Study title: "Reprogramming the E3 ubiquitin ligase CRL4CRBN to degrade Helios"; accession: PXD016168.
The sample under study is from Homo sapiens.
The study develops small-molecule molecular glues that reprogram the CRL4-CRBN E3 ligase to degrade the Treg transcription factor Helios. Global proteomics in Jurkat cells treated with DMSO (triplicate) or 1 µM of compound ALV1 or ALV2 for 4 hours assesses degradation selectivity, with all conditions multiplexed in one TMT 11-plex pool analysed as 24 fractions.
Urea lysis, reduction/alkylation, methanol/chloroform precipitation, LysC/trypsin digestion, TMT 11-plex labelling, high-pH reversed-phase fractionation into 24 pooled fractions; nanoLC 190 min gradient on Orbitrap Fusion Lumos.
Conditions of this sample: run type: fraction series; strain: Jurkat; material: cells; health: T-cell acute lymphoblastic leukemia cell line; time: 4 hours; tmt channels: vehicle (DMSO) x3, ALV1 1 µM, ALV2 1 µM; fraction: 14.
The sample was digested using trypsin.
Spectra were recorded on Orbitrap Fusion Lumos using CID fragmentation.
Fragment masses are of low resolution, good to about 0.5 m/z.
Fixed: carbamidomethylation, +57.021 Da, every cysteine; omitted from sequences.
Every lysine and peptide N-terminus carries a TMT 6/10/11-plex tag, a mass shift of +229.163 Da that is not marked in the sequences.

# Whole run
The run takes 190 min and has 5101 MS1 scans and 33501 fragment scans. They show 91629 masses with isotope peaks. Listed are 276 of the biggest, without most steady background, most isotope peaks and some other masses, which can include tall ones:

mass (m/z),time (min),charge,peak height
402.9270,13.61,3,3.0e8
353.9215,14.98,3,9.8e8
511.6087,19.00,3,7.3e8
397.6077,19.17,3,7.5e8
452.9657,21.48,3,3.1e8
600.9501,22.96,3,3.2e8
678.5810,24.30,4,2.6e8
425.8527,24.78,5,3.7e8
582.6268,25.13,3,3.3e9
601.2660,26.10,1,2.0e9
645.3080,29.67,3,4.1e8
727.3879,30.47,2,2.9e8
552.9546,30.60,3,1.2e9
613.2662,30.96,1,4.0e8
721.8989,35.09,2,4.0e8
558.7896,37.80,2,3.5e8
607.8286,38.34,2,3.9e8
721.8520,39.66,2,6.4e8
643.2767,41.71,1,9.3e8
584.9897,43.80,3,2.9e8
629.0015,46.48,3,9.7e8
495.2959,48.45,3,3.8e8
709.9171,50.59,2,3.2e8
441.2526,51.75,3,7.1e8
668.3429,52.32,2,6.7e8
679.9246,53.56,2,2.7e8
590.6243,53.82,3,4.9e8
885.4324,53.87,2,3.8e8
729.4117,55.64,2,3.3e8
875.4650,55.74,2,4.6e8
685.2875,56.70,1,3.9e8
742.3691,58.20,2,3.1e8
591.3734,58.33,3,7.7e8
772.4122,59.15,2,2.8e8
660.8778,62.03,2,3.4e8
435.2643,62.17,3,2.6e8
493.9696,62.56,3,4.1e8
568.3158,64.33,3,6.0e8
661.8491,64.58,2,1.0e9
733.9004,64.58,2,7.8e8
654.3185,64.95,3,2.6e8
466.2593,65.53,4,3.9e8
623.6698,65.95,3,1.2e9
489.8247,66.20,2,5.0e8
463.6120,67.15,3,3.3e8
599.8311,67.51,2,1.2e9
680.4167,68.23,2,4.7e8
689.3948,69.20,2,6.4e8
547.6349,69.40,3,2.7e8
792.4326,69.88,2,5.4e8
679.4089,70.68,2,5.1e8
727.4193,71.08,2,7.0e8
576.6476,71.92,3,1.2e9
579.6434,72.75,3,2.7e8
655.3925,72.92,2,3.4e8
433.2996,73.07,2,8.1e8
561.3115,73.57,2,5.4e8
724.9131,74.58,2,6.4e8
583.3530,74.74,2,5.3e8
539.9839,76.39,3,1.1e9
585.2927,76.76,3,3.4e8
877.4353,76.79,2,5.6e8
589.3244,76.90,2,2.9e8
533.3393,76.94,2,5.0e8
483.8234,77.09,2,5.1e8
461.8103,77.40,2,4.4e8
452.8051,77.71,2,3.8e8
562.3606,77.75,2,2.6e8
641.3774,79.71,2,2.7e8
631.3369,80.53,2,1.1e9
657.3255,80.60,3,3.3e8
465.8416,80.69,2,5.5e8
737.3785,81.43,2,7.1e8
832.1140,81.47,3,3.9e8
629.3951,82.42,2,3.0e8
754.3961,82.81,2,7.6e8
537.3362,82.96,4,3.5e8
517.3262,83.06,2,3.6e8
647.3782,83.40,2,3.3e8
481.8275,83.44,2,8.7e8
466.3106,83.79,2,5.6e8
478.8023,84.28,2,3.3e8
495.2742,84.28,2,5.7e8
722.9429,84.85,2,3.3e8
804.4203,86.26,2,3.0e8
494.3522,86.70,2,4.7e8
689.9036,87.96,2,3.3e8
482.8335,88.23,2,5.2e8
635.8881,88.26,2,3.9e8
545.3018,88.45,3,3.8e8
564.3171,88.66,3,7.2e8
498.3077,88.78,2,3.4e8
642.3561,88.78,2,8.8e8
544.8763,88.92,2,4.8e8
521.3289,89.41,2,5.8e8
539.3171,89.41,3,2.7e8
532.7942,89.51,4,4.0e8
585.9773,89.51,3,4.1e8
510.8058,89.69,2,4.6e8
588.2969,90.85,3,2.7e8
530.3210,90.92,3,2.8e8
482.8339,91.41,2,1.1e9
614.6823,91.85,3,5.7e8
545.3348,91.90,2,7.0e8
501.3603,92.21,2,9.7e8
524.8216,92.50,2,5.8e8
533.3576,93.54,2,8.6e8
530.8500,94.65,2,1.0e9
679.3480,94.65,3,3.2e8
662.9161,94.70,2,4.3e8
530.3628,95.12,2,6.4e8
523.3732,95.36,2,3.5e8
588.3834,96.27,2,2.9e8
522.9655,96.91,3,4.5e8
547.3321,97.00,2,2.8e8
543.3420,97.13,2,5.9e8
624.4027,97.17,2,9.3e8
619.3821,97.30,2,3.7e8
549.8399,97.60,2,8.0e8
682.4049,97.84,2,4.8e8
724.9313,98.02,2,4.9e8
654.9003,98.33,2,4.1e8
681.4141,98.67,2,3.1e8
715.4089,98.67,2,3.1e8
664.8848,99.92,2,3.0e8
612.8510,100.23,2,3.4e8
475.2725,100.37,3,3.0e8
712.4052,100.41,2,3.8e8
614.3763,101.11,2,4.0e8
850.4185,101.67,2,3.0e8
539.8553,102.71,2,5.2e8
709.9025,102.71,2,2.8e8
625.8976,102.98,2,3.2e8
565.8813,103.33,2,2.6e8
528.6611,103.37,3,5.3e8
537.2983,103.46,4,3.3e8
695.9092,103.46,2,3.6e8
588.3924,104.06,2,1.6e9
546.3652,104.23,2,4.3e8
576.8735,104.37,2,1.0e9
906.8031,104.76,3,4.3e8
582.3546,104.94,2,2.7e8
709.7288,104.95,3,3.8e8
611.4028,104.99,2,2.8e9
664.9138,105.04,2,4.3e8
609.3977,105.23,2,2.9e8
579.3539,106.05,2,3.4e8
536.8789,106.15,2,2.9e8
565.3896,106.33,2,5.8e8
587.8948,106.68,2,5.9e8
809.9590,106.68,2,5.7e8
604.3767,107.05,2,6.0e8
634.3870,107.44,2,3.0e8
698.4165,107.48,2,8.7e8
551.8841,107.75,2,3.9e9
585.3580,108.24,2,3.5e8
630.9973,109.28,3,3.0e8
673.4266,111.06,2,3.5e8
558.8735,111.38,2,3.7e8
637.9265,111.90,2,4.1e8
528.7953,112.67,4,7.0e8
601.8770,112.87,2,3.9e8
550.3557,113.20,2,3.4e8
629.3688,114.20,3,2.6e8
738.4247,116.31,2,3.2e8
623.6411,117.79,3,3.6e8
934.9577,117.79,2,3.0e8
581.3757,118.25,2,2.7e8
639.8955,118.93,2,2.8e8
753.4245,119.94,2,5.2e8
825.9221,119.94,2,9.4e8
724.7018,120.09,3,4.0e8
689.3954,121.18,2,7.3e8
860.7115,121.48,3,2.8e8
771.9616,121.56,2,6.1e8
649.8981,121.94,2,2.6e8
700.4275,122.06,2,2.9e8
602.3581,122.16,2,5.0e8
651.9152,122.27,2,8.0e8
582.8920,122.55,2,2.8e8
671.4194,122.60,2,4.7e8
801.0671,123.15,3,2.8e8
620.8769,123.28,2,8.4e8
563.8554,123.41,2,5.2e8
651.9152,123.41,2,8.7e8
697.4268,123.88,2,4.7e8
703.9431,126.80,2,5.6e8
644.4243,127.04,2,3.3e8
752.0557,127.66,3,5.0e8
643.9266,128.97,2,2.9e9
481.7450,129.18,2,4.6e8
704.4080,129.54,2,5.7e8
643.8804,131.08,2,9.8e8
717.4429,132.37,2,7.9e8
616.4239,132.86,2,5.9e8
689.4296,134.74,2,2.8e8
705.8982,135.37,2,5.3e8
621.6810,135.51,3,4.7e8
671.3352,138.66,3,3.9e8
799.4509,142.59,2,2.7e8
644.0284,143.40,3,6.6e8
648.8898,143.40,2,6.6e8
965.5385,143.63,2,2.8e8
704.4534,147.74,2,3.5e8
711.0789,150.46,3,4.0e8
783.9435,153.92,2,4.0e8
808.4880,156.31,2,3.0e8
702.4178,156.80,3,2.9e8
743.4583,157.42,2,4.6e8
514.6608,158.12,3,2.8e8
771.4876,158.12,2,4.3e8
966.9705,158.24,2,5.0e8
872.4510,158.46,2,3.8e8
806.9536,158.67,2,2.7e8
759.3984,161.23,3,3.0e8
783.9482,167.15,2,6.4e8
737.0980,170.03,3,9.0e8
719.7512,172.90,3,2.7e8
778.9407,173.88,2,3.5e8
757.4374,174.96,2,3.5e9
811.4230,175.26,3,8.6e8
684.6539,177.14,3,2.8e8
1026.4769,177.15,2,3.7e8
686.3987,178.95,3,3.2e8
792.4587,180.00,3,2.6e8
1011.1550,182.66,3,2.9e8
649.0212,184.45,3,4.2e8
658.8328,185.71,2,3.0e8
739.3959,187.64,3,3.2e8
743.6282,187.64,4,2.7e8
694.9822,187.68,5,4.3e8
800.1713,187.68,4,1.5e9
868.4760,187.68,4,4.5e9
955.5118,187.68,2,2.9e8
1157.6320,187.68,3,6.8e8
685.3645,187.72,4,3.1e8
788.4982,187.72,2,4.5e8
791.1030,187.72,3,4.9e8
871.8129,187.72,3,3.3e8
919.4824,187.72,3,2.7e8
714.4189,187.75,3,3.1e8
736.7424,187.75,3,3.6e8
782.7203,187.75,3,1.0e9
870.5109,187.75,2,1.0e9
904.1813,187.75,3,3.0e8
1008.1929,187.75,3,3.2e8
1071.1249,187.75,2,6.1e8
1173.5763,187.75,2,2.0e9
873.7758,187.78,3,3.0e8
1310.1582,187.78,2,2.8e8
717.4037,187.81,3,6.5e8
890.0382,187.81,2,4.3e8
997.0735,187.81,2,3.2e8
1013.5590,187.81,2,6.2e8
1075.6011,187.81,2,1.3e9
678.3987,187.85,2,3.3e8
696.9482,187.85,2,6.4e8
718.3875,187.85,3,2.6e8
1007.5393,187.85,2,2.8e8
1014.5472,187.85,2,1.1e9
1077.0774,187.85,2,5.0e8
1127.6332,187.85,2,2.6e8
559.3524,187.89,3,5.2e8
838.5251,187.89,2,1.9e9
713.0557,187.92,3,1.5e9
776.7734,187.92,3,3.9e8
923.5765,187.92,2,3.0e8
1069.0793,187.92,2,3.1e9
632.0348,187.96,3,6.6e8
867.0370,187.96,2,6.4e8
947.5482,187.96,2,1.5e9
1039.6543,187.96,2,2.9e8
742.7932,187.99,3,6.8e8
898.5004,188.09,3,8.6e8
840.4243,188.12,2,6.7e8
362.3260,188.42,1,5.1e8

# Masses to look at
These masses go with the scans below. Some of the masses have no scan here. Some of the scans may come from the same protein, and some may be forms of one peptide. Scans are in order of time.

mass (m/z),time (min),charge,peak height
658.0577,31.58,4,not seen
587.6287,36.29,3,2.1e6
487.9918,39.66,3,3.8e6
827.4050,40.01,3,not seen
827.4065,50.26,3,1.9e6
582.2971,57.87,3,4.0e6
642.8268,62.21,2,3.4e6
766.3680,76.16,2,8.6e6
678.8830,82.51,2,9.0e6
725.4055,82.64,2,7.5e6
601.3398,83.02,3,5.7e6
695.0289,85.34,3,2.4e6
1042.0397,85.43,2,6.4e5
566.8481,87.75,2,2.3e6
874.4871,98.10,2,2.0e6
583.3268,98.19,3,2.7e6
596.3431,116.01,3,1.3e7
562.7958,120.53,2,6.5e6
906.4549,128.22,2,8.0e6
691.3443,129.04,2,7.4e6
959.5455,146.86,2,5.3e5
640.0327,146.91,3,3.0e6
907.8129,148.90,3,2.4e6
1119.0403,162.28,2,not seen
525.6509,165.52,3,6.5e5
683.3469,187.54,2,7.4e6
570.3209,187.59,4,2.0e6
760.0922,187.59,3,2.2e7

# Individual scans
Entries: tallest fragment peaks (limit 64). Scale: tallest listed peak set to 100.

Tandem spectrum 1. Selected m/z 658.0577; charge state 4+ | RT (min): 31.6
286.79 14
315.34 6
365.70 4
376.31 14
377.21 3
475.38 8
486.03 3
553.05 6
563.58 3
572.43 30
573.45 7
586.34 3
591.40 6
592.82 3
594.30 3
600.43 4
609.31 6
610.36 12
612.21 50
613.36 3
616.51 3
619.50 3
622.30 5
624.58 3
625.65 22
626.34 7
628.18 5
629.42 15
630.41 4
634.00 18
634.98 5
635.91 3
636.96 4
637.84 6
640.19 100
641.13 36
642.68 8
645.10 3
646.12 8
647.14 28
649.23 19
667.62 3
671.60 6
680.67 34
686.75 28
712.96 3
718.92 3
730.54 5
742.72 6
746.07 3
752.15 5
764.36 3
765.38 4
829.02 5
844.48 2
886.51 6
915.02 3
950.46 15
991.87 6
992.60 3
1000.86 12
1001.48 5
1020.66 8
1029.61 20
Labelled peaks:
y1 +K: 376.31
y2 +V: 475.38
y3 +P: 572.43
y3^2: 286.79
y4 +G: 629.42
y5 +T: 730.54
y10^2: 609.31
b5: 765.38
b11^2: 764.36
b12^2 +E: 829.02
b13^2 +N[Deamidated]: 886.51
b14^2 +G: 915.02
b14^3: 610.36
b15^2 +A: 950.46
b15^3: 634.00
b16^2 +T: 1000.86
b17^2 +G: 1029.61
b17^3: 686.75
b17-H2O^2: 1020.66
y3 iso1: 573.45
y4 iso1: 630.41
Best match: FASDDEHDEHDEN[Deamidated]GATGPVK
Estimated confidence: 95%
From: Lupus La protein (SSB, P05455)

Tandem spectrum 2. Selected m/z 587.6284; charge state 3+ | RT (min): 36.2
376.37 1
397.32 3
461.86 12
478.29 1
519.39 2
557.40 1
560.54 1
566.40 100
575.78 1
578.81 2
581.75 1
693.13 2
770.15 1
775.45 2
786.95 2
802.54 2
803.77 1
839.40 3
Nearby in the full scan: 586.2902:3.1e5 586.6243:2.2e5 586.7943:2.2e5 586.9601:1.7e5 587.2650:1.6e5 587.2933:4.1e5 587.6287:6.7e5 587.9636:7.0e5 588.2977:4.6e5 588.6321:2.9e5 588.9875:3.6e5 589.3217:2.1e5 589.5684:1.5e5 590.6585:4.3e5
Labelled peaks:
y4^2: 397.32
y5^2 +E: 461.86
b5: 839.40
y4-H2O: 775.45
Best match: M[Oxidation]SMEDENFRK
Estimated confidence: 50%
Could also be: MSM[Oxidation]EDENFRK [40%]
From: Zinc finger CCCH domain-containing protein 14 (ZC3H14, Q6PJT7)

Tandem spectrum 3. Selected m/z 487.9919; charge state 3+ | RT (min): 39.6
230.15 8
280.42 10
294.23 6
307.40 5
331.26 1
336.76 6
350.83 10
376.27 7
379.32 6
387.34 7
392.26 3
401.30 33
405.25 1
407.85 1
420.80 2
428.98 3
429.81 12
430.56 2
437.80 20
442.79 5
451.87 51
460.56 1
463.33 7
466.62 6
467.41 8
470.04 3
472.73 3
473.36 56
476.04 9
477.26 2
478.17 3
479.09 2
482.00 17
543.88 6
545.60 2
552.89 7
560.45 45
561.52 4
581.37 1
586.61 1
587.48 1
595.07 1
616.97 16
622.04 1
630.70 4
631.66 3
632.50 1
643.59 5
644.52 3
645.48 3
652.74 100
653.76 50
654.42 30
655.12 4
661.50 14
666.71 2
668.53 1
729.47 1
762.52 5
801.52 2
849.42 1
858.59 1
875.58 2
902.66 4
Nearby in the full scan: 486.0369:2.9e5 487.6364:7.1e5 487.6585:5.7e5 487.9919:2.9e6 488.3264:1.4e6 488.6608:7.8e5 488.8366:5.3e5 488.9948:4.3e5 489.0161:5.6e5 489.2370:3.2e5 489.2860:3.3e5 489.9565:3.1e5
Labelled peaks:
y1 +K: 376.27
y2 +S: 463.33
y3 +P: 560.45
y4 +T: 661.50
y5 +T: 762.52
y6 +L: 875.58
b2^2 +KL: 350.83
b3 +T: 801.52
b3^2: 401.30
b4 +T: 902.66
b4^2: 451.87
b6^2 +PS: 543.88
parent-H2O^3: 482.00
y3 iso1: 561.52
Best match: KLTTPSK
Estimated confidence: 99%
From: Arf-GAP with GTPase, ANK repeat and PH domain-containing protein 2 (AGAP2, Q99490)

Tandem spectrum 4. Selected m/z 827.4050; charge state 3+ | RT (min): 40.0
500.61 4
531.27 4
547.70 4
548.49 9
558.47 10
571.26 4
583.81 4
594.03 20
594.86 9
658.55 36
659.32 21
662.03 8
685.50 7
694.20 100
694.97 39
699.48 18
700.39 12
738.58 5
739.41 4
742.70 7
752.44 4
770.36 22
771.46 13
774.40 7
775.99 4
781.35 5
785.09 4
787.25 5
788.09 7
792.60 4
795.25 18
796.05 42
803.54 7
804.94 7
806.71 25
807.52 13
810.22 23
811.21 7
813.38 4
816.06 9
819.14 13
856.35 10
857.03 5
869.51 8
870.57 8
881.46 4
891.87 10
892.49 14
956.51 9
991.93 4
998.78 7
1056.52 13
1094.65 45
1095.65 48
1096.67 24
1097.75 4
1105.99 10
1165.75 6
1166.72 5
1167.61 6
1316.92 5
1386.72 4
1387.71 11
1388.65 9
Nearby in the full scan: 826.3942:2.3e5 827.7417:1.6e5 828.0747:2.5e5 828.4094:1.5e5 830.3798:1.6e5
Labelled peaks:
y5: 571.26
y7 +GA: 699.48
y8 +A: 770.36
y9 +V: 869.51
y12 +PGA: 1094.65
y13 +A: 1165.75
b8^2: 558.47
b9^2 +A: 594.03
b10^2 +E: 658.55
b11 +A: 1386.72
b11^2: 694.20
b14^2 +PGA: 806.71
b15^2 +V: 856.35
b16^2 +A: 891.87
y8-H2O: 752.44
y13 iso1: 1166.72
Best match: EM[Oxidation]AHGSQEAEAPGAVAGAAEVPR
Estimated confidence: 99%
From: NudC domain-containing protein 3 (NUDCD3, Q8IVD9)

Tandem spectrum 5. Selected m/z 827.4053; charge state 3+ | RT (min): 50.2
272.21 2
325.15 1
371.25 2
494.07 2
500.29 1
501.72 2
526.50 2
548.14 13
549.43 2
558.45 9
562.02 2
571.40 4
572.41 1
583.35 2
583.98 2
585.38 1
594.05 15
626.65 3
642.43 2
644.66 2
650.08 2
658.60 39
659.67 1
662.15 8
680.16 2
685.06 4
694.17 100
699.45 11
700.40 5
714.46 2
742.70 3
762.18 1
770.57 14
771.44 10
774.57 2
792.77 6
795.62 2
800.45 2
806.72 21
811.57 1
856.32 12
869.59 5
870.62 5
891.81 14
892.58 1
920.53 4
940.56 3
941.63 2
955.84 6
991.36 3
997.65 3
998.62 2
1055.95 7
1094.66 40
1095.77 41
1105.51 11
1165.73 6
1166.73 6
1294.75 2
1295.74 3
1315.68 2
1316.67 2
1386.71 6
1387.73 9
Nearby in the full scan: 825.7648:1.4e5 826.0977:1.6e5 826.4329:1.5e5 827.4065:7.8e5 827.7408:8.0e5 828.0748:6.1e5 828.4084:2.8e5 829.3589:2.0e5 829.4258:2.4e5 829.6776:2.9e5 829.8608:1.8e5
The same precursor as scan 4, but 10 min later. The peaks in common include scan 4's b15^2, b16^2, y5, y7, y8, y9, y12 and y13.
Labelled peaks:
y5: 571.40
y6 +A: 642.43
y7 +G: 699.45
y8 +A: 770.57
y9 +V: 869.59
y10 +A: 940.56
y11 +G: 997.65
y12 +P: 1094.66
y12^2: 548.14
y13 +A: 1165.73
y14 +E: 1294.75
b4: 714.46
b8^2: 558.45
b9^2 +A: 594.05
b10 +E: 1315.68
b10^2: 658.60
b11 +A: 1386.71
b11^2: 694.17
b12^2 +P: 742.70
b14^2 +GA: 806.72
b15^2 +V: 856.32
b16^2 +A: 891.81
b21^2: 1105.51
b11-H2O^2: 685.06
y5 iso1: 572.41
y7 iso1: 700.40
y11 iso1: 998.62
y13 iso1: 1166.73
Best match: EM[Oxidation]AHGSQEAEAPGAVAGAAEVPR
Estimated confidence: 99%
From: NudC domain-containing protein 3 (NUDCD3, Q8IVD9)

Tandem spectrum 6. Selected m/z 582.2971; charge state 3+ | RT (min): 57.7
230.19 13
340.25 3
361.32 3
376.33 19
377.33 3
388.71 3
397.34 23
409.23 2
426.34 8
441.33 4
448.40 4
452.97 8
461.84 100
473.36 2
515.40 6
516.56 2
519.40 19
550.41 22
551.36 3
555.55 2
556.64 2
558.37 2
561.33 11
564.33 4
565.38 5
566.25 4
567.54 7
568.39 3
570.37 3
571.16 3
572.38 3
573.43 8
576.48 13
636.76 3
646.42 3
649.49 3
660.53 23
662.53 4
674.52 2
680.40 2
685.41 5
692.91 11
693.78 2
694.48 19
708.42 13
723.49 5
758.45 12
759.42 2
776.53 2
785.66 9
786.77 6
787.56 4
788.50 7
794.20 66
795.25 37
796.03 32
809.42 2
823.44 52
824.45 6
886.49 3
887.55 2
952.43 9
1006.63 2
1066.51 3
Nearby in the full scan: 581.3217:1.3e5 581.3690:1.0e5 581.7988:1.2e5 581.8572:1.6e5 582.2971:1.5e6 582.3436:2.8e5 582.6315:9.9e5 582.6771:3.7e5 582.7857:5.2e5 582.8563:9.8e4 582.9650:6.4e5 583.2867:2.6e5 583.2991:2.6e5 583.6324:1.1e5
Labelled peaks:
y1 +K: 376.33
y4^2 +NFR: 397.34
y5^2 +E: 461.84
y6^2 +D: 519.40
y8^2 +ME: 649.49
y9^2 +S: 692.91
b1 +M: 361.32
b2 +S: 448.40
b4 +ME: 708.42
b5 +D: 823.44
b6 +E: 952.43
b7 +N: 1066.51
b9^2 +FR: 685.41
y2-NH3: 515.40
y3-NH3: 662.53
y4-NH3: 776.53
y5-H2O^2: 452.97
b3-H2O: 561.33
parent-H2O^3: 576.48
y1 iso1: 377.33
y2-NH3 iso1: 516.56
b5 iso1: 824.45
Best match: MSMEDENFRK
Estimated confidence: 99%
From: Zinc finger CCCH domain-containing protein 14 (ZC3H14, Q6PJT7)

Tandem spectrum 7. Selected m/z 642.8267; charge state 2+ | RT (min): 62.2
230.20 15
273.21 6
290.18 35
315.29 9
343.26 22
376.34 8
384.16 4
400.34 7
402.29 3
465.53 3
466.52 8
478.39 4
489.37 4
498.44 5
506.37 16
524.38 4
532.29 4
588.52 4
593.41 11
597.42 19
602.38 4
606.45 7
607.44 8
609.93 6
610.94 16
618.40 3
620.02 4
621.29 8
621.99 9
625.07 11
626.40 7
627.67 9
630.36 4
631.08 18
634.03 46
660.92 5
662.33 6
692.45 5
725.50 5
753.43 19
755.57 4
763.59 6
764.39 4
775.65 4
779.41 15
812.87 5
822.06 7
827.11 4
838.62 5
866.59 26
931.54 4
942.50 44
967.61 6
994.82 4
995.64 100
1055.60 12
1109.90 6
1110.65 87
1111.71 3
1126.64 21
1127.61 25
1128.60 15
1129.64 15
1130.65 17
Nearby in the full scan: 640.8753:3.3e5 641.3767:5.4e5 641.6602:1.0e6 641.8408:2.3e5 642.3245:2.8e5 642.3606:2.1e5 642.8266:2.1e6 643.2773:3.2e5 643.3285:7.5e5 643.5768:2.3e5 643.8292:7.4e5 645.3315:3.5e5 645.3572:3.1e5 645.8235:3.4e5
Labelled peaks:
y2 +DR: 290.18
y4 +LE: 532.29
y5 +C: 692.45
y6 +S: 779.41
y7 +Y: 942.50
b1 +L: 343.26
b2 +Y: 506.37
b3 +S: 593.41
b4 +C: 753.43
b5 +L: 866.59
b6 +E: 995.64
b7 +D: 1110.65
y2-NH3: 273.21
y3-NH3: 402.29
a1: 315.29
a2: 478.39
a4: 725.50
a5: 838.62
a6: 967.61
parent-H2O^2: 634.03
b7 iso1: 1111.71
Best match: LYSCLEDR
Estimated confidence: 99%
From: Cytoskeleton-associated protein 5 (CKAP5, Q14008)

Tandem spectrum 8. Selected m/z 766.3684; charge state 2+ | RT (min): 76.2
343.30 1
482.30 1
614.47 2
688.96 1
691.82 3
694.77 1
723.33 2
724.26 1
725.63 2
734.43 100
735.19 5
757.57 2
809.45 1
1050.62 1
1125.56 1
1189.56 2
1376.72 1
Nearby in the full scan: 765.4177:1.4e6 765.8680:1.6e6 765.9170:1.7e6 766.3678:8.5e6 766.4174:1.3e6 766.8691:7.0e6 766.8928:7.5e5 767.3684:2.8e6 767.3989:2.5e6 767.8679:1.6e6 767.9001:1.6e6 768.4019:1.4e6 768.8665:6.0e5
Labelled peaks:
y3 +CFR: 482.30
y9: 1189.56
b1 +L: 343.30
b4 +TAV: 614.47
b7 +CM[Oxidation]E: 1050.62
Best match: LTAVCM[Oxidation]ECFR
Estimated confidence: 90%
From: Thymidine kinase, cytosolic (TK1, P04183)

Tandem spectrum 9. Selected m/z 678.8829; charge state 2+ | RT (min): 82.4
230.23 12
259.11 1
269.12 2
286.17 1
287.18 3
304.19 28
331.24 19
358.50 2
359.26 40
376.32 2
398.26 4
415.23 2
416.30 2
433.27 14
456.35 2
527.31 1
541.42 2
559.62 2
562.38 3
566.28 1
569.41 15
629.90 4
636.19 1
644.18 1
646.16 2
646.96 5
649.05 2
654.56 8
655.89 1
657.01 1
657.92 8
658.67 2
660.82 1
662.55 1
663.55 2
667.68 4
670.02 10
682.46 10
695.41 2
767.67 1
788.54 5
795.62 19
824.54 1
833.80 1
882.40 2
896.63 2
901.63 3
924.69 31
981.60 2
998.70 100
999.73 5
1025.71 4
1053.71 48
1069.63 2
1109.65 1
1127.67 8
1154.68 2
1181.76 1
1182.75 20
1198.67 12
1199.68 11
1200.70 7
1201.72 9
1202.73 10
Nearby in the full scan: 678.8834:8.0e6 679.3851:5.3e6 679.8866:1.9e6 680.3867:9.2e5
Labelled peaks:
y2 +ER: 304.19
y3 +E: 433.27
y4 +E: 562.38
y6 +IL: 788.54
y7 +L: 901.63
y8 +P: 998.70
b1 +E: 359.26
b2 +P: 456.35
b3 +L: 569.41
b4 +I: 682.46
b5 +L: 795.62
b6 +E: 924.69
b7 +E: 1053.71
b8 +E: 1182.75
y2-NH3: 287.18
a1: 331.24
a3: 541.42
a4: 654.56
a6: 896.63
a7: 1025.71
a8: 1154.68
parent-H2O^2: 670.02
y8 iso1: 999.73
Best match: EPLILEEER
Estimated confidence: 99%
From: WD repeat-containing protein 3 (WDR3, Q9UNX4)

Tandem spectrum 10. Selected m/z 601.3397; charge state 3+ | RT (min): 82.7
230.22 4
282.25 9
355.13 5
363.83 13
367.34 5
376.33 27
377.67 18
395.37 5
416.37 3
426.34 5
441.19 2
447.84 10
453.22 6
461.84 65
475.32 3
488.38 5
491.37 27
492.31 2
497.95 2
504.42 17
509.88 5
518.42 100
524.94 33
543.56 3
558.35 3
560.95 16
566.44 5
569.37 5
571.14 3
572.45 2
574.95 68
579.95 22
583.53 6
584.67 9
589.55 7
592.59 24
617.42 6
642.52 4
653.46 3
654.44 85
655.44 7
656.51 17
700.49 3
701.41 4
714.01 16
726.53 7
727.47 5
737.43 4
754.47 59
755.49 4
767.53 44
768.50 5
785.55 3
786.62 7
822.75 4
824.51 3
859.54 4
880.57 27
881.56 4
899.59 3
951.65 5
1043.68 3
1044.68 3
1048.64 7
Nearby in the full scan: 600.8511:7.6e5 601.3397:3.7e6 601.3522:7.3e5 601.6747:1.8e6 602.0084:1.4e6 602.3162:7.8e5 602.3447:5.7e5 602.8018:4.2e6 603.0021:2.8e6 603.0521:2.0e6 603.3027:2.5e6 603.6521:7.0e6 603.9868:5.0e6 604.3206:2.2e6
Labelled peaks:
y1 +K: 376.33
y2 +D: 491.37
y3 +Y: 654.44
y4 +I: 767.53
y5 +L: 880.57
y6 +A: 951.65
y7 +P: 1048.64
y7^2: 524.94
b3 +LCN: 617.42
b4 +H: 754.47
b4^2: 377.67
b5^2 +P: 426.34
b6^2 +A: 461.84
b7^2 +L: 518.42
b8^2 +I: 574.95
b9^2 +Y: 656.51
b10^2 +D: 714.01
b4-NH3: 737.43
a2: 475.32
y2 iso1: 492.31
y3 iso1: 655.44
b4 iso1: 755.49
y4 iso1: 768.50
y5 iso1: 881.56
Best match: LCNHPALIYDK
Estimated confidence: 99%
From: DNA repair and recombination protein RAD54-like (RAD54L, Q92698)

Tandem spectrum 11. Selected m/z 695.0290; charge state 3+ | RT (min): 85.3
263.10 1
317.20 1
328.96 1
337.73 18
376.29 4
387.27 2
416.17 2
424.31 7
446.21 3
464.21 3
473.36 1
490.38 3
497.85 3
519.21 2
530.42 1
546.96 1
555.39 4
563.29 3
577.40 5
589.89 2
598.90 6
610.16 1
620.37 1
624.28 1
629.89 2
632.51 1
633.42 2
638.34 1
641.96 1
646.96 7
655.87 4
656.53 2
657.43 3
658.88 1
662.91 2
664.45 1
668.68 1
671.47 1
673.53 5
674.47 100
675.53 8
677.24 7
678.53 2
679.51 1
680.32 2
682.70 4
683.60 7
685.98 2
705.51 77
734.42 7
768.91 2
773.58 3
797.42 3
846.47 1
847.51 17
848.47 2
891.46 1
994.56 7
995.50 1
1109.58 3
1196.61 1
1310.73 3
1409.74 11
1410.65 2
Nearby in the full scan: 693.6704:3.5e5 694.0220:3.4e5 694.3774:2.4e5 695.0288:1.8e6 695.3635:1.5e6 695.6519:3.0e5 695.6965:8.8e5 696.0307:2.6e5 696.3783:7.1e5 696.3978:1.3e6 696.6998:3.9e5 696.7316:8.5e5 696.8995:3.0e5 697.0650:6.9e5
Labelled peaks:
y2 +NK: 490.38
y3 +S: 577.40
y4 +P: 674.47
y4^2: 337.73
y5 +V: 773.58
b5: 734.42
b6 +I: 847.51
b6^2: 424.31
b7 +F: 994.56
b7^2: 497.85
b8 +D: 1109.58
b8^2: 555.39
b9 +S: 1196.61
b9^2: 598.90
b10 +N: 1310.73
b10^2: 655.87
b11 +V: 1409.74
b11^2: 705.51
b13^2 +PS: 797.42
y4-H2O: 656.53
y4-NH3: 657.43
b10-H2O^2: 646.96
b6 iso1: 848.47
b7 iso1: 995.50
b11 iso1: 1410.65
Best match: SSDTNIFDSNVPSNK
Estimated confidence: 99%
From: Zinc finger CCCH domain-containing protein 14 (ZC3H14, Q6PJT7)

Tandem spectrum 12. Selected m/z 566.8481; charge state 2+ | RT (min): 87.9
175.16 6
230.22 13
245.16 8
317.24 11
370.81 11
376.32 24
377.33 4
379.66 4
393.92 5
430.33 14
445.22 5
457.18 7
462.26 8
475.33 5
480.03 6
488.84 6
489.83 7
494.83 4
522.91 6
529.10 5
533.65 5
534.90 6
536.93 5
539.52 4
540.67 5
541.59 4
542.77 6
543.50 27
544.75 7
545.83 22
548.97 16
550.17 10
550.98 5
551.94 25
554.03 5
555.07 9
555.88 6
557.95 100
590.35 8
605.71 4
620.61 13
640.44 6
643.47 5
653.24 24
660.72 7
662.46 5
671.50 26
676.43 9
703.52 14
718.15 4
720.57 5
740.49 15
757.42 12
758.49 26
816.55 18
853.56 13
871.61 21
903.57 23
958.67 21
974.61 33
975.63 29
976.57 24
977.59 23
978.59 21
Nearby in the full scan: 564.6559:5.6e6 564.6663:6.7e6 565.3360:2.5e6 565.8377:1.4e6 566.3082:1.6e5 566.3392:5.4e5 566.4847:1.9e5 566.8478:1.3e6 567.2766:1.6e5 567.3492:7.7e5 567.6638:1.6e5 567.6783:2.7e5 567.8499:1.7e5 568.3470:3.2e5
Labelled peaks:
y1 +R: 175.16
y4 +SLS: 462.26
y5 +Q: 590.35
y6 +L: 703.52
y7 +L: 816.55
b1 +S: 317.24
b2 +L: 430.33
b3 +L: 543.50
b4 +Q: 671.50
b5 +S: 758.49
b6 +L: 871.61
b7 +S: 958.67
y2-NH3: 245.16
y4-NH3: 445.22
b5-H2O: 740.49
b6-H2O: 853.56
a4: 643.47
parent-H2O^2: 557.95
Best match: SLLQSLSR
Estimated confidence: 99%
From: Unconventional myosin-IXb (MYO9B, Q13459)

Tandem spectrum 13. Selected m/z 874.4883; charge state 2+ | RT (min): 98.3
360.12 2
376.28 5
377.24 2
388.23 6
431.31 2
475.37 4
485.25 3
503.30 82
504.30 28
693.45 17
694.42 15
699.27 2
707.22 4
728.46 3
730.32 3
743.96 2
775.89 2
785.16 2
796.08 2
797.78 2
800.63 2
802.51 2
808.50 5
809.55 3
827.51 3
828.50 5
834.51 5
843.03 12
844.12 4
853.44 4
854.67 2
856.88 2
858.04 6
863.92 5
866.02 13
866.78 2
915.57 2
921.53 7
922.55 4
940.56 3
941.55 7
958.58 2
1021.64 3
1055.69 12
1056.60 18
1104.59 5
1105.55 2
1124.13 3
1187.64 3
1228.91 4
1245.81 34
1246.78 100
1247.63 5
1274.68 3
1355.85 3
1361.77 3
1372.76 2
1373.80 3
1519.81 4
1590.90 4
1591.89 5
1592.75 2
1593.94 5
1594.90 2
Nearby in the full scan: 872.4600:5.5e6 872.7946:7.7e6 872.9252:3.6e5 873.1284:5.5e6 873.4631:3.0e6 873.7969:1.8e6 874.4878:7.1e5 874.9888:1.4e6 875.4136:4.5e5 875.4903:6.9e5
Labelled peaks:
y1 +K: 376.28
y4 +MSV: 693.45
y5 +D: 808.50
y6 +I: 921.53
y9 +PQV: 1245.81
b2 +GT: 388.23
b3 +D: 503.30
b5 +PQ: 728.46
b6 +V: 827.51
b7 +I: 940.56
b8 +D: 1055.69
b11 +MSV: 1372.76
b3-H2O: 485.25
b11-NH3: 1355.85
b3 iso1: 504.30
Best match: GTDPQVIDMSVK
Estimated confidence: 99%
From: Intermembrane lipid transfer protein VPS13A (VPS13A, Q96RL7)

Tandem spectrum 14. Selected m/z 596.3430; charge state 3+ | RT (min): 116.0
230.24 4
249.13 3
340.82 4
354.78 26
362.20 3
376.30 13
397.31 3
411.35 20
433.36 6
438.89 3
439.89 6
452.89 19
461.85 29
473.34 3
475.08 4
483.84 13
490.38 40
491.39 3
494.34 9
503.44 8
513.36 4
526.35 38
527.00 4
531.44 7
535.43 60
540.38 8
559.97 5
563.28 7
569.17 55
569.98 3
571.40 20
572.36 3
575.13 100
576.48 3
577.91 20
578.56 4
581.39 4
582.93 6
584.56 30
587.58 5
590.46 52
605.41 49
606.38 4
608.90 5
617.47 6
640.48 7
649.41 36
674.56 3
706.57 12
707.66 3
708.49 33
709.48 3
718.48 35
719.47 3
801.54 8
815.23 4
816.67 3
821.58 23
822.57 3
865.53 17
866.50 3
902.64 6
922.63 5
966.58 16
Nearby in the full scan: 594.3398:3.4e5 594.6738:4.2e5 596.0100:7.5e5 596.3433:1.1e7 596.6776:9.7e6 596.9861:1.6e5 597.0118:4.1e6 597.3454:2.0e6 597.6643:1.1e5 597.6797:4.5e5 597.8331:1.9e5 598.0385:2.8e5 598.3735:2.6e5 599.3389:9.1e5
Labelled peaks:
y1 +K: 376.30
y2 +N: 490.38
y3 +D: 605.41
y4 +I: 718.48
y5 +M[Oxidation]: 865.53
y5^2: 433.36
y6 +T: 966.58
y6^2: 483.84
y7^2 +L: 540.38
y8^2 +H: 608.90
b3 +ILD: 571.40
b4 +H: 708.49
b4^2: 354.78
b5 +L: 821.58
b5^2: 411.35
b6 +T: 922.63
b6^2: 461.85
b7^2 +M[Oxidation]: 535.43
b9^2 +ID: 649.41
b10^2 +N: 706.57
y2-NH3: 473.34
b6-H2O^2: 452.89
b7-H2O^2: 526.35
parent-H2O^3: 590.46
y2 iso1: 491.39
b3 iso1: 572.36
y3 iso1: 606.38
b4 iso1: 709.48
y4 iso1: 719.47
b5 iso1: 822.57
y5 iso1: 866.50
Best match: ILDHLTM[Oxidation]IDNK
Estimated confidence: 99%
From: Cytoskeleton-associated protein 5 (CKAP5, Q14008)

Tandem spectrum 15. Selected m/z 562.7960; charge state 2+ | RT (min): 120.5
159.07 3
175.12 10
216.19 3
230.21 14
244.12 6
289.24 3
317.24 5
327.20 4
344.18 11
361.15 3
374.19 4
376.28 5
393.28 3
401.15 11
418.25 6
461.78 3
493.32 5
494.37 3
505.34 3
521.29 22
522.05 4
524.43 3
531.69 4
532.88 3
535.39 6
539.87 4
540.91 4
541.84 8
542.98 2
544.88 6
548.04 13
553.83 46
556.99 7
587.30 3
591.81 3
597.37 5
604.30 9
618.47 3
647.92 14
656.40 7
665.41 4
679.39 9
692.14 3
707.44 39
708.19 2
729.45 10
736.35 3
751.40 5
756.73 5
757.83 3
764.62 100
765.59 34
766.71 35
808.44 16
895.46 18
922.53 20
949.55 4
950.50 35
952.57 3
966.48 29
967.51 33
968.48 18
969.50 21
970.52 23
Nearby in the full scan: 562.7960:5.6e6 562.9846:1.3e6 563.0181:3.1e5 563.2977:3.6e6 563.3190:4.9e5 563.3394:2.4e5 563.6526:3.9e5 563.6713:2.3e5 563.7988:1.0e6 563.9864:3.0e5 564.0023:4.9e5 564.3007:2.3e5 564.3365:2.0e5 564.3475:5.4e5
Labelled peaks:
y1 +R: 175.12
y2 +W: 361.15
y3 +G: 418.25
y4 +W: 604.30
y5 +F: 751.40
y5^2: 376.28
y6 +G: 808.44
b1 +S: 317.24
b2 +G: 374.19
b3 +F: 521.29
b4 +W: 707.44
b5 +G: 764.62
b6 +W: 950.50
y2-NH3: 344.18
y3-NH3: 401.15
y4-NH3: 587.30
a1: 289.24
a3: 493.32
a4: 679.39
a6: 922.53
parent-H2O^2: 553.83
imm. W: 159.07
b5 iso1: 765.59
Best match: SGFWGWR
Estimated confidence: 99%
From: Ankyrin repeat domain-containing protein 13A (ANKRD13A, Q8IZ07)

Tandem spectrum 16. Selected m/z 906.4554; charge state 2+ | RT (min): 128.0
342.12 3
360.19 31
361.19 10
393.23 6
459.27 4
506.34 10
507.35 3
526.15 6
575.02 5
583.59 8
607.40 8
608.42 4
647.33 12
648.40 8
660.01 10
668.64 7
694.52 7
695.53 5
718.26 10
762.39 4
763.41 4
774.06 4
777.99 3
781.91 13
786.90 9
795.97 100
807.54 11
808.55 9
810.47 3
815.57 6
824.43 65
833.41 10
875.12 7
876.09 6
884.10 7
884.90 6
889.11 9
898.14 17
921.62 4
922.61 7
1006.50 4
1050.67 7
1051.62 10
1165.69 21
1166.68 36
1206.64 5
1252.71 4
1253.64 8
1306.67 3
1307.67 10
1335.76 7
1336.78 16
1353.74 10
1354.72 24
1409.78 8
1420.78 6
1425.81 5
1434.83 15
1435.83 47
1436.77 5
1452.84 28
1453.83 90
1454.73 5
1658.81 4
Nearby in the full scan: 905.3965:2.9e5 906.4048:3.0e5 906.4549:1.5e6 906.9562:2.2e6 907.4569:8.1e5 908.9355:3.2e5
Labelled peaks:
y3 +HGF: 360.19
y4 +V: 459.27
y6 +ST: 647.33
y7 +D: 762.39
y12: 1306.67
b1 +Y: 393.23
b2 +I: 506.34
b3 +T: 607.40
b4 +S: 694.52
b5 +L: 807.54
b6 +N: 921.62
b7 +E: 1050.67
b8 +D: 1165.69
b9 +S: 1252.71
b10 +T: 1353.74
b11 +V: 1452.84
y3-H2O: 342.12
b10-H2O: 1335.76
b10-NH3: 1336.78
b11-H2O: 1434.83
b11-NH3: 1435.83
y3 iso1: 361.19
b2 iso1: 507.35
b11-NH3 iso1: 1436.77
Best match: YITSLNEDSTVHGF
Estimated confidence: 99%
From: C-1-tetrahydrofolate synthase, cytoplasmic (MTHFD1, P11586)

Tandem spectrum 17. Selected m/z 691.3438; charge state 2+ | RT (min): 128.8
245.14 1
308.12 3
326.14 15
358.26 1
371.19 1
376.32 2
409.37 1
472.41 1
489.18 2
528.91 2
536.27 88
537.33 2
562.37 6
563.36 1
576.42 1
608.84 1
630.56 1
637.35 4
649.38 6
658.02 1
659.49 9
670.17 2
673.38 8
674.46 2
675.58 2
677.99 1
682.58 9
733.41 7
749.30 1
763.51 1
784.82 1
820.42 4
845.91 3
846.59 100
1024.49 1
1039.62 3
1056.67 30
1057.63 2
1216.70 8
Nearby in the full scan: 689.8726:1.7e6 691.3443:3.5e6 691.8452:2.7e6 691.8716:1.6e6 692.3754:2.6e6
Labelled peaks:
y2 +CM[Oxidation]: 326.14
y4 +PI: 536.27
y5 +L: 649.38
y7 +GN: 820.42
b3 +QGF: 562.37
b5 +GN: 733.41
b6 +L: 846.59
b8 +PI: 1056.67
b9 +C: 1216.70
y2-H2O: 308.12
b8-NH3: 1039.62
parent-H2O^2: 682.58
y4 iso1: 537.33
b3 iso1: 563.36
b8 iso1: 1057.63
Best match: QGFGNLPICM[Oxidation]
Estimated confidence: 99%
From: C-1-tetrahydrofolate synthase, cytoplasmic (MTHFD1, P11586) (or a close relative)

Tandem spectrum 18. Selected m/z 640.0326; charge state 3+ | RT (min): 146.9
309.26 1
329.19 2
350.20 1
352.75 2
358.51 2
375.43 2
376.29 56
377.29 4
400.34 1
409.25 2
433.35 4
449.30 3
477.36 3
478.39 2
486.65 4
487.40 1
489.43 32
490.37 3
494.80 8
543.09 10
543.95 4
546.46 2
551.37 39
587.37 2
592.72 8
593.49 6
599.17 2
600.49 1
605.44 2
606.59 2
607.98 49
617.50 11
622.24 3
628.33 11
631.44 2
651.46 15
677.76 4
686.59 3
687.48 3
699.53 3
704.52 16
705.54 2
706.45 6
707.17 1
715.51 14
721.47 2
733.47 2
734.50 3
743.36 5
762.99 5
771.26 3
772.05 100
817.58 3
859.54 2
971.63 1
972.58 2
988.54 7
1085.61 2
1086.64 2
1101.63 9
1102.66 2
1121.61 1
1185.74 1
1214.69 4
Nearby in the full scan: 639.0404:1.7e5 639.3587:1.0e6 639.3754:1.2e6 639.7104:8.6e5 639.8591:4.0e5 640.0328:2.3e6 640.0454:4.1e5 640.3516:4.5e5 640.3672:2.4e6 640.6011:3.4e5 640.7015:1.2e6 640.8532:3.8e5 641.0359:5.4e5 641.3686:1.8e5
Labelled peaks:
y1 +K: 376.29
y2 +L: 489.43
y3 +Q: 617.50
y4 +S: 704.52
y4^2: 352.75
y5 +L: 817.58
b4: 699.53
b5 +C: 859.54
b6 +E: 988.54
b6^2: 494.80
b7 +L: 1101.63
b7^2: 551.37
b8 +L: 1214.69
b8^2: 607.98
b9^2 +S: 651.46
b10^2 +Q: 715.51
b11^2 +L: 772.05
y4-H2O: 686.59
b10-H2O^2: 706.45
b11-H2O^2: 762.99
y1 iso1: 377.29
y2 iso1: 490.37
y4 iso1: 705.54
b7 iso1: 1102.66
Best match: LNNQCELLSQLK
Estimated confidence: 99%
From: Girdin (CCDC88A, Q3V6T2)

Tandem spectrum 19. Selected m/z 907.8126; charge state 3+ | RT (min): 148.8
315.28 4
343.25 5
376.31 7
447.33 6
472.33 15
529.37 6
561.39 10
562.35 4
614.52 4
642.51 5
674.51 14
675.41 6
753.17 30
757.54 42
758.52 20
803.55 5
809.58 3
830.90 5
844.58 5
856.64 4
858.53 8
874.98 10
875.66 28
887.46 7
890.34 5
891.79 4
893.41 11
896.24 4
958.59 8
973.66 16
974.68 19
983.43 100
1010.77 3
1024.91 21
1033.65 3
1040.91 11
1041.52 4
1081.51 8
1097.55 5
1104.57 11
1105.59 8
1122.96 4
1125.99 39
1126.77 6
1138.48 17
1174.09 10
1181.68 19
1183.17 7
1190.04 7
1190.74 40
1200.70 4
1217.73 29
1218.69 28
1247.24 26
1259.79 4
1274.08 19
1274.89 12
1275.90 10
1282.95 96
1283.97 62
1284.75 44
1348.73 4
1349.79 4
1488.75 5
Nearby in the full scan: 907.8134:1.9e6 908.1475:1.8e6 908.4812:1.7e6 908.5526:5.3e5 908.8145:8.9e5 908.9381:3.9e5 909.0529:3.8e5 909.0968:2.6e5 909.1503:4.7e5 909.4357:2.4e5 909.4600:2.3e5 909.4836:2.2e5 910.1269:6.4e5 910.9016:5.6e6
Labelled peaks:
y1 +K: 376.31
y2 +A: 447.33
y3 +N: 561.39
y4 +I: 674.51
y5 +E: 803.55
y7 +ET: 1033.65
y12^2: 809.58
y13^2 +M: 874.98
y15^2 +SE: 983.43
y16^2 +D: 1040.91
y18^2 +GL: 1125.99
b1 +I: 343.25
b2 +E: 472.33
b3 +G: 529.37
b4 +L: 642.51
b5 +D: 757.54
b6 +S: 844.58
b7 +E: 973.66
b8 +M: 1104.57
b10 +IM: 1348.73
b16^2: 1024.91
b17^2 +I: 1081.51
b18^2 +N: 1138.48
a1: 315.28
a4: 614.52
y11^2 or b11^2: 753.17
y9 or b9: 1217.73
y3 iso1: 562.35
y4 iso1: 675.41
b5 iso1: 758.52
b8 iso1: 1105.59
b10 iso1: 1349.79
Best match: IEGLDSEMIMRPSETEINAK
Estimated confidence: 99%
From: Intermembrane lipid transfer protein VPS13A (VPS13A, Q96RL7)

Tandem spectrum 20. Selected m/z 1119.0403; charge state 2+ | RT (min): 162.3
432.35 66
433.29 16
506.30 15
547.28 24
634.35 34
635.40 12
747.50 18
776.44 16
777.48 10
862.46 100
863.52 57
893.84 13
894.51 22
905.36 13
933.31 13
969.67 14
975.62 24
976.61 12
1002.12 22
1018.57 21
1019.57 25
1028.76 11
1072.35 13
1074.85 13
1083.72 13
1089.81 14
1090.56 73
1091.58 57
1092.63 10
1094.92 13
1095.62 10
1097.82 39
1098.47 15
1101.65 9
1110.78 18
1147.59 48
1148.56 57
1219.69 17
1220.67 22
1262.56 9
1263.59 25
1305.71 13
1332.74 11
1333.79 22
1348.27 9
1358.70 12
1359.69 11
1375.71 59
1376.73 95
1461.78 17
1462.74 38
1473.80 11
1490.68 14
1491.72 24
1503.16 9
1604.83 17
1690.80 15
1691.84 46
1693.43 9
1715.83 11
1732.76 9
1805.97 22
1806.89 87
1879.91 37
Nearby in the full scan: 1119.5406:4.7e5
Labelled peaks:
y4: 432.35
y5 +N[Deamidated]: 547.28
y7 +ND: 776.44
y8 +E: 905.36
y9 +I: 1018.57
y10 +E: 1147.59
y11 +D: 1262.56
y12 +L: 1375.71
y13 +D: 1490.68
b2 +EF: 506.30
b3 +Q: 634.35
b4 +L: 747.50
b5 +D: 862.46
b6 +L: 975.62
b7 +D: 1090.56
b8 +E: 1219.69
b9 +I: 1332.74
b10 +E: 1461.78
b12 +ND: 1690.80
b13 +N[Deamidated]: 1805.97
y12-NH3: 1358.70
y4 iso1: 433.29
b3 iso1: 635.40
y7 iso1: 777.48
b5 iso1: 863.52
b6 iso1: 976.61
b7 iso1: 1091.58
y12-NH3 iso1: 1359.69
Best match: EFQLDLDEIENDN[Deamidated]GTVR
Estimated confidence: 98%
From: Cytoskeleton-associated protein 5 (CKAP5, Q14008)

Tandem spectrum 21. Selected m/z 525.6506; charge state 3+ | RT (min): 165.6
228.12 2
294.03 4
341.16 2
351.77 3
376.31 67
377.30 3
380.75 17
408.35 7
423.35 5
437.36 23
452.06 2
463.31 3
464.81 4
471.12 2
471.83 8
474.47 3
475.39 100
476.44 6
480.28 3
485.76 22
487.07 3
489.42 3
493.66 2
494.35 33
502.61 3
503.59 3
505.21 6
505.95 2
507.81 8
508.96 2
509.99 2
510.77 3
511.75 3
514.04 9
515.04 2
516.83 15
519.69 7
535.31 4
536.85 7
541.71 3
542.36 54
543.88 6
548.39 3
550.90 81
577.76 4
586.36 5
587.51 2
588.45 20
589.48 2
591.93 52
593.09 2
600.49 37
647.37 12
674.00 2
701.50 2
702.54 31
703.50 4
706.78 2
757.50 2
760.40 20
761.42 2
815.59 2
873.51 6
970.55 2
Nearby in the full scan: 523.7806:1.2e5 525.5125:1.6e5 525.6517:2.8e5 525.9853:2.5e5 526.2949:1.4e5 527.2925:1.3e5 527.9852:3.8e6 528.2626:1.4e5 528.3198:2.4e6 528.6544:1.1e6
Labelled peaks:
y1 +K: 376.31
y2 +V: 475.39
y3 +L: 588.45
y4 +L: 701.50
y5 +N: 815.59
y5^2: 408.35
b3 +SMS: 535.31
b6 +APG: 760.40
b6^2: 380.75
b8^2 +NL: 494.35
b9^2 +L: 550.90
b10^2 +V: 600.49
y1 iso1: 377.30
y2 iso1: 476.44
y3 iso1: 589.48
b6 iso1: 761.42
Best match: SMSAPGNLLVK
Estimated confidence: 90%
Could also be: SMSAPGLNLVK [5%]
From: Calcium/calmodulin-dependent protein kinase kinase 1 (CAMKK1, Q8N5S9)

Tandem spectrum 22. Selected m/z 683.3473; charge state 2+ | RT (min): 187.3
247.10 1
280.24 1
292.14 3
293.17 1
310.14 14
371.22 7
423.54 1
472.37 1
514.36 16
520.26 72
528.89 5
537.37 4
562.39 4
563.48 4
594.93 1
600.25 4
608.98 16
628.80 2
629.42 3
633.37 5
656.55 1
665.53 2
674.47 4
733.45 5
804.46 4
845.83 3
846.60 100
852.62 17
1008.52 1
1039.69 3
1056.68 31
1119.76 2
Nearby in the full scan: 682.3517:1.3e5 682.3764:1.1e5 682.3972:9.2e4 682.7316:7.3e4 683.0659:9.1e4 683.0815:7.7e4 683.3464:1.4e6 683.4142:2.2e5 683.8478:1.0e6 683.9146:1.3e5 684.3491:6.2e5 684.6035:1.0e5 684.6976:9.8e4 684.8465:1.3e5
Relative to scan 17, the neutral mass is about 15.99 Da lighter. The peaks in common include scan 17's b3, b5, b6 and b8. Shifted by that mass: scan 17's y2 to 310.14, y4 to 520.26, y5 to 633.37, y7 to 804.46.
Labelled peaks:
y2 +CM: 310.14
y4 +PI: 520.26
y5 +L: 633.37
y7 +GN: 804.46
b3 +QGF: 562.39
b5 +GN: 733.45
b6 +L: 846.60
b8 +PI: 1056.68
y2-H2O: 292.14
b8-NH3: 1039.69
parent-H2O^2: 674.47
Best match: QGFGNLPICM
Estimated confidence: 99%
From: C-1-tetrahydrofolate synthase, cytoplasmic (MTHFD1, P11586) (or a close relative)

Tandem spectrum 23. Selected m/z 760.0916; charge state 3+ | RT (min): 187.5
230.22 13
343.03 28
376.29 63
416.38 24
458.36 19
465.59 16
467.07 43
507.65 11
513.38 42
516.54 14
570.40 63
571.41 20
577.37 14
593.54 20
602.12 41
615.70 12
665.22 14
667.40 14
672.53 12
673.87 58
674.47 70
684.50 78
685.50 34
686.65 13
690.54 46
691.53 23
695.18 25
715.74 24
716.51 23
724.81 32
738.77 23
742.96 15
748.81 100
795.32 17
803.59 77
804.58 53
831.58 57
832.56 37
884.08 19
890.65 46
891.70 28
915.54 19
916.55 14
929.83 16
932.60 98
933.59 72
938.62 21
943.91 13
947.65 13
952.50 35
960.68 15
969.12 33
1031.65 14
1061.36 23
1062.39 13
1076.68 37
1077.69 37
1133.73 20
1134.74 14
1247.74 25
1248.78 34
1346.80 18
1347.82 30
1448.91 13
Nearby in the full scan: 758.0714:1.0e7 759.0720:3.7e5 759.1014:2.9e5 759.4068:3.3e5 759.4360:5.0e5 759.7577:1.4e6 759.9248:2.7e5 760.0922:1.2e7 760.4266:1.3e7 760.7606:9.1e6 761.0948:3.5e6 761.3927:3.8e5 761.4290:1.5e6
Labelled peaks:
y1 +K: 376.29
y2 +H: 513.38
y3 +G: 570.40
y4 +N: 684.50
y4^2: 343.03
y5 +F: 831.58
y5^2: 416.38
y6 +T: 932.60
y6^2: 467.07
y7 +V: 1031.65
y7^2: 516.54
y9^2 +GN: 602.12
y11^2 +GE: 695.18
y12^2 +S: 738.77
y13^2 +L: 795.32
b3 +IFS: 577.37
b4 +L: 690.54
b5 +L: 803.59
b6 +S: 890.65
b7 +G: 947.65
b8 +E: 1076.68
b9 +G: 1133.73
b10 +N: 1247.74
b11 +V: 1346.80
b11^2: 673.87
b12^2 +T: 724.81
y4-NH3: 667.40
y6-NH3: 915.54
b4-H2O: 672.53
b10-H2O^2: 615.70
b11-H2O^2: 665.22
b12-H2O^2: 715.74
y3 iso1: 571.41
y4 iso1: 685.50
b4 iso1: 691.53
y5 iso1: 832.56
b6 iso1: 891.70
y6-NH3 iso1: 916.55
y6 iso1: 933.59
b9 iso1: 1134.74
Best match: IFSLLSGEGNVTFNGHK
Estimated confidence: 99%
From: WD repeat-containing protein 3 (WDR3, Q9UNX4)

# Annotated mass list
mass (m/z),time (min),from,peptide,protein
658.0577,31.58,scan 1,FASDDEHDEHDEN[Deamidated]GATGPVK,SSB
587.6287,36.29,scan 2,M[Oxidation]SMEDENFRK (site uncertain),ZC3H14
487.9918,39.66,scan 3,KLTTPSK,AGAP2
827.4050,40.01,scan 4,EM[Oxidation]AHGSQEAEAPGAVAGAAEVPR,NUDCD3
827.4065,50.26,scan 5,EM[Oxidation]AHGSQEAEAPGAVAGAAEVPR,NUDCD3
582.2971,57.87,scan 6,MSMEDENFRK,ZC3H14
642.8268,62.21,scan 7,LYSCLEDR,CKAP5
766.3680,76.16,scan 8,LTAVCM[Oxidation]ECFR,TK1
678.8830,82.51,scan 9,EPLILEEER,WDR3
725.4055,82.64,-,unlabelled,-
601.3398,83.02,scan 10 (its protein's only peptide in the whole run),LCNHPALIYDK,RAD54L (rests on one peptide)
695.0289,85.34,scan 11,SSDTNIFDSNVPSNK,ZC3H14
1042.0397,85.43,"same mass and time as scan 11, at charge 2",SSDTNIFDSNVPSNK,ZC3H14
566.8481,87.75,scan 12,SLLQSLSR,MYO9B
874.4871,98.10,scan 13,GTDPQVIDMSVK,VPS13A
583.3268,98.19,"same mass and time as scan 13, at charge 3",GTDPQVIDMSVK,VPS13A
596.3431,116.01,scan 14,ILDHLTM[Oxidation]IDNK,CKAP5
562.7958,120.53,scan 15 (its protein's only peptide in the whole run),SGFWGWR,ANKRD13A (rests on one peptide)
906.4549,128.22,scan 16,YITSLNEDSTVHGF,MTHFD1
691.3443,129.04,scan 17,QGFGNLPICM[Oxidation],MTHFD1 (or a close relative)
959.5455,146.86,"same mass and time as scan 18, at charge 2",LNNQCELLSQLK,CCDC88A
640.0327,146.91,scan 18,LNNQCELLSQLK,CCDC88A
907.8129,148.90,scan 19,IEGLDSEMIMRPSETEINAK,VPS13A
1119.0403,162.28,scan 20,EFQLDLDEIENDN[Deamidated]GTVR,CKAP5
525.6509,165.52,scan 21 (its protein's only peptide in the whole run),SMSAPGNLLVK,CAMKK1 (rests on one peptide)
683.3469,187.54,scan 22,QGFGNLPICM,MTHFD1 (or a close relative)
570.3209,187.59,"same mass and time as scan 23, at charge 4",IFSLLSGEGNVTFNGHK,WDR3
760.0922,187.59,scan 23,IFSLLSGEGNVTFNGHK,WDR3

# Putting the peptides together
- Scans 2, 6 and 11: 2 peptides of Zinc finger CCCH domain-containing protein 14 (ZC3H14, Q6PJT7). These scans cover residues 85-99 and 284-293 of its 736 residues.
- Scans 7, 14 and 20: 3 peptides of Cytoskeleton-associated protein 5 (CKAP5, Q14008). These scans cover residues 1023-1030, 1483-1499 and 1775-1785 of its 2032 residues.
- Scans 9 and 23: 2 peptides of WD repeat-containing protein 3 (WDR3, Q9UNX4). These scans cover residues 91-107 and 707-715 of its 943 residues.
- Scans 13 and 19: 2 peptides of Intermembrane lipid transfer protein VPS13A (VPS13A, Q96RL7). These scans cover residues 1077-1096 and 1636-1647 of its 3174 residues.
- Scans 16, 17 and 22: 2 peptides of C-1-tetrahydrofolate synthase, cytoplasmic (MTHFD1, P11586). These scans cover residues 84-97 and 855-864 of its 935 residues. 1 of the peptides could also come from a close relative.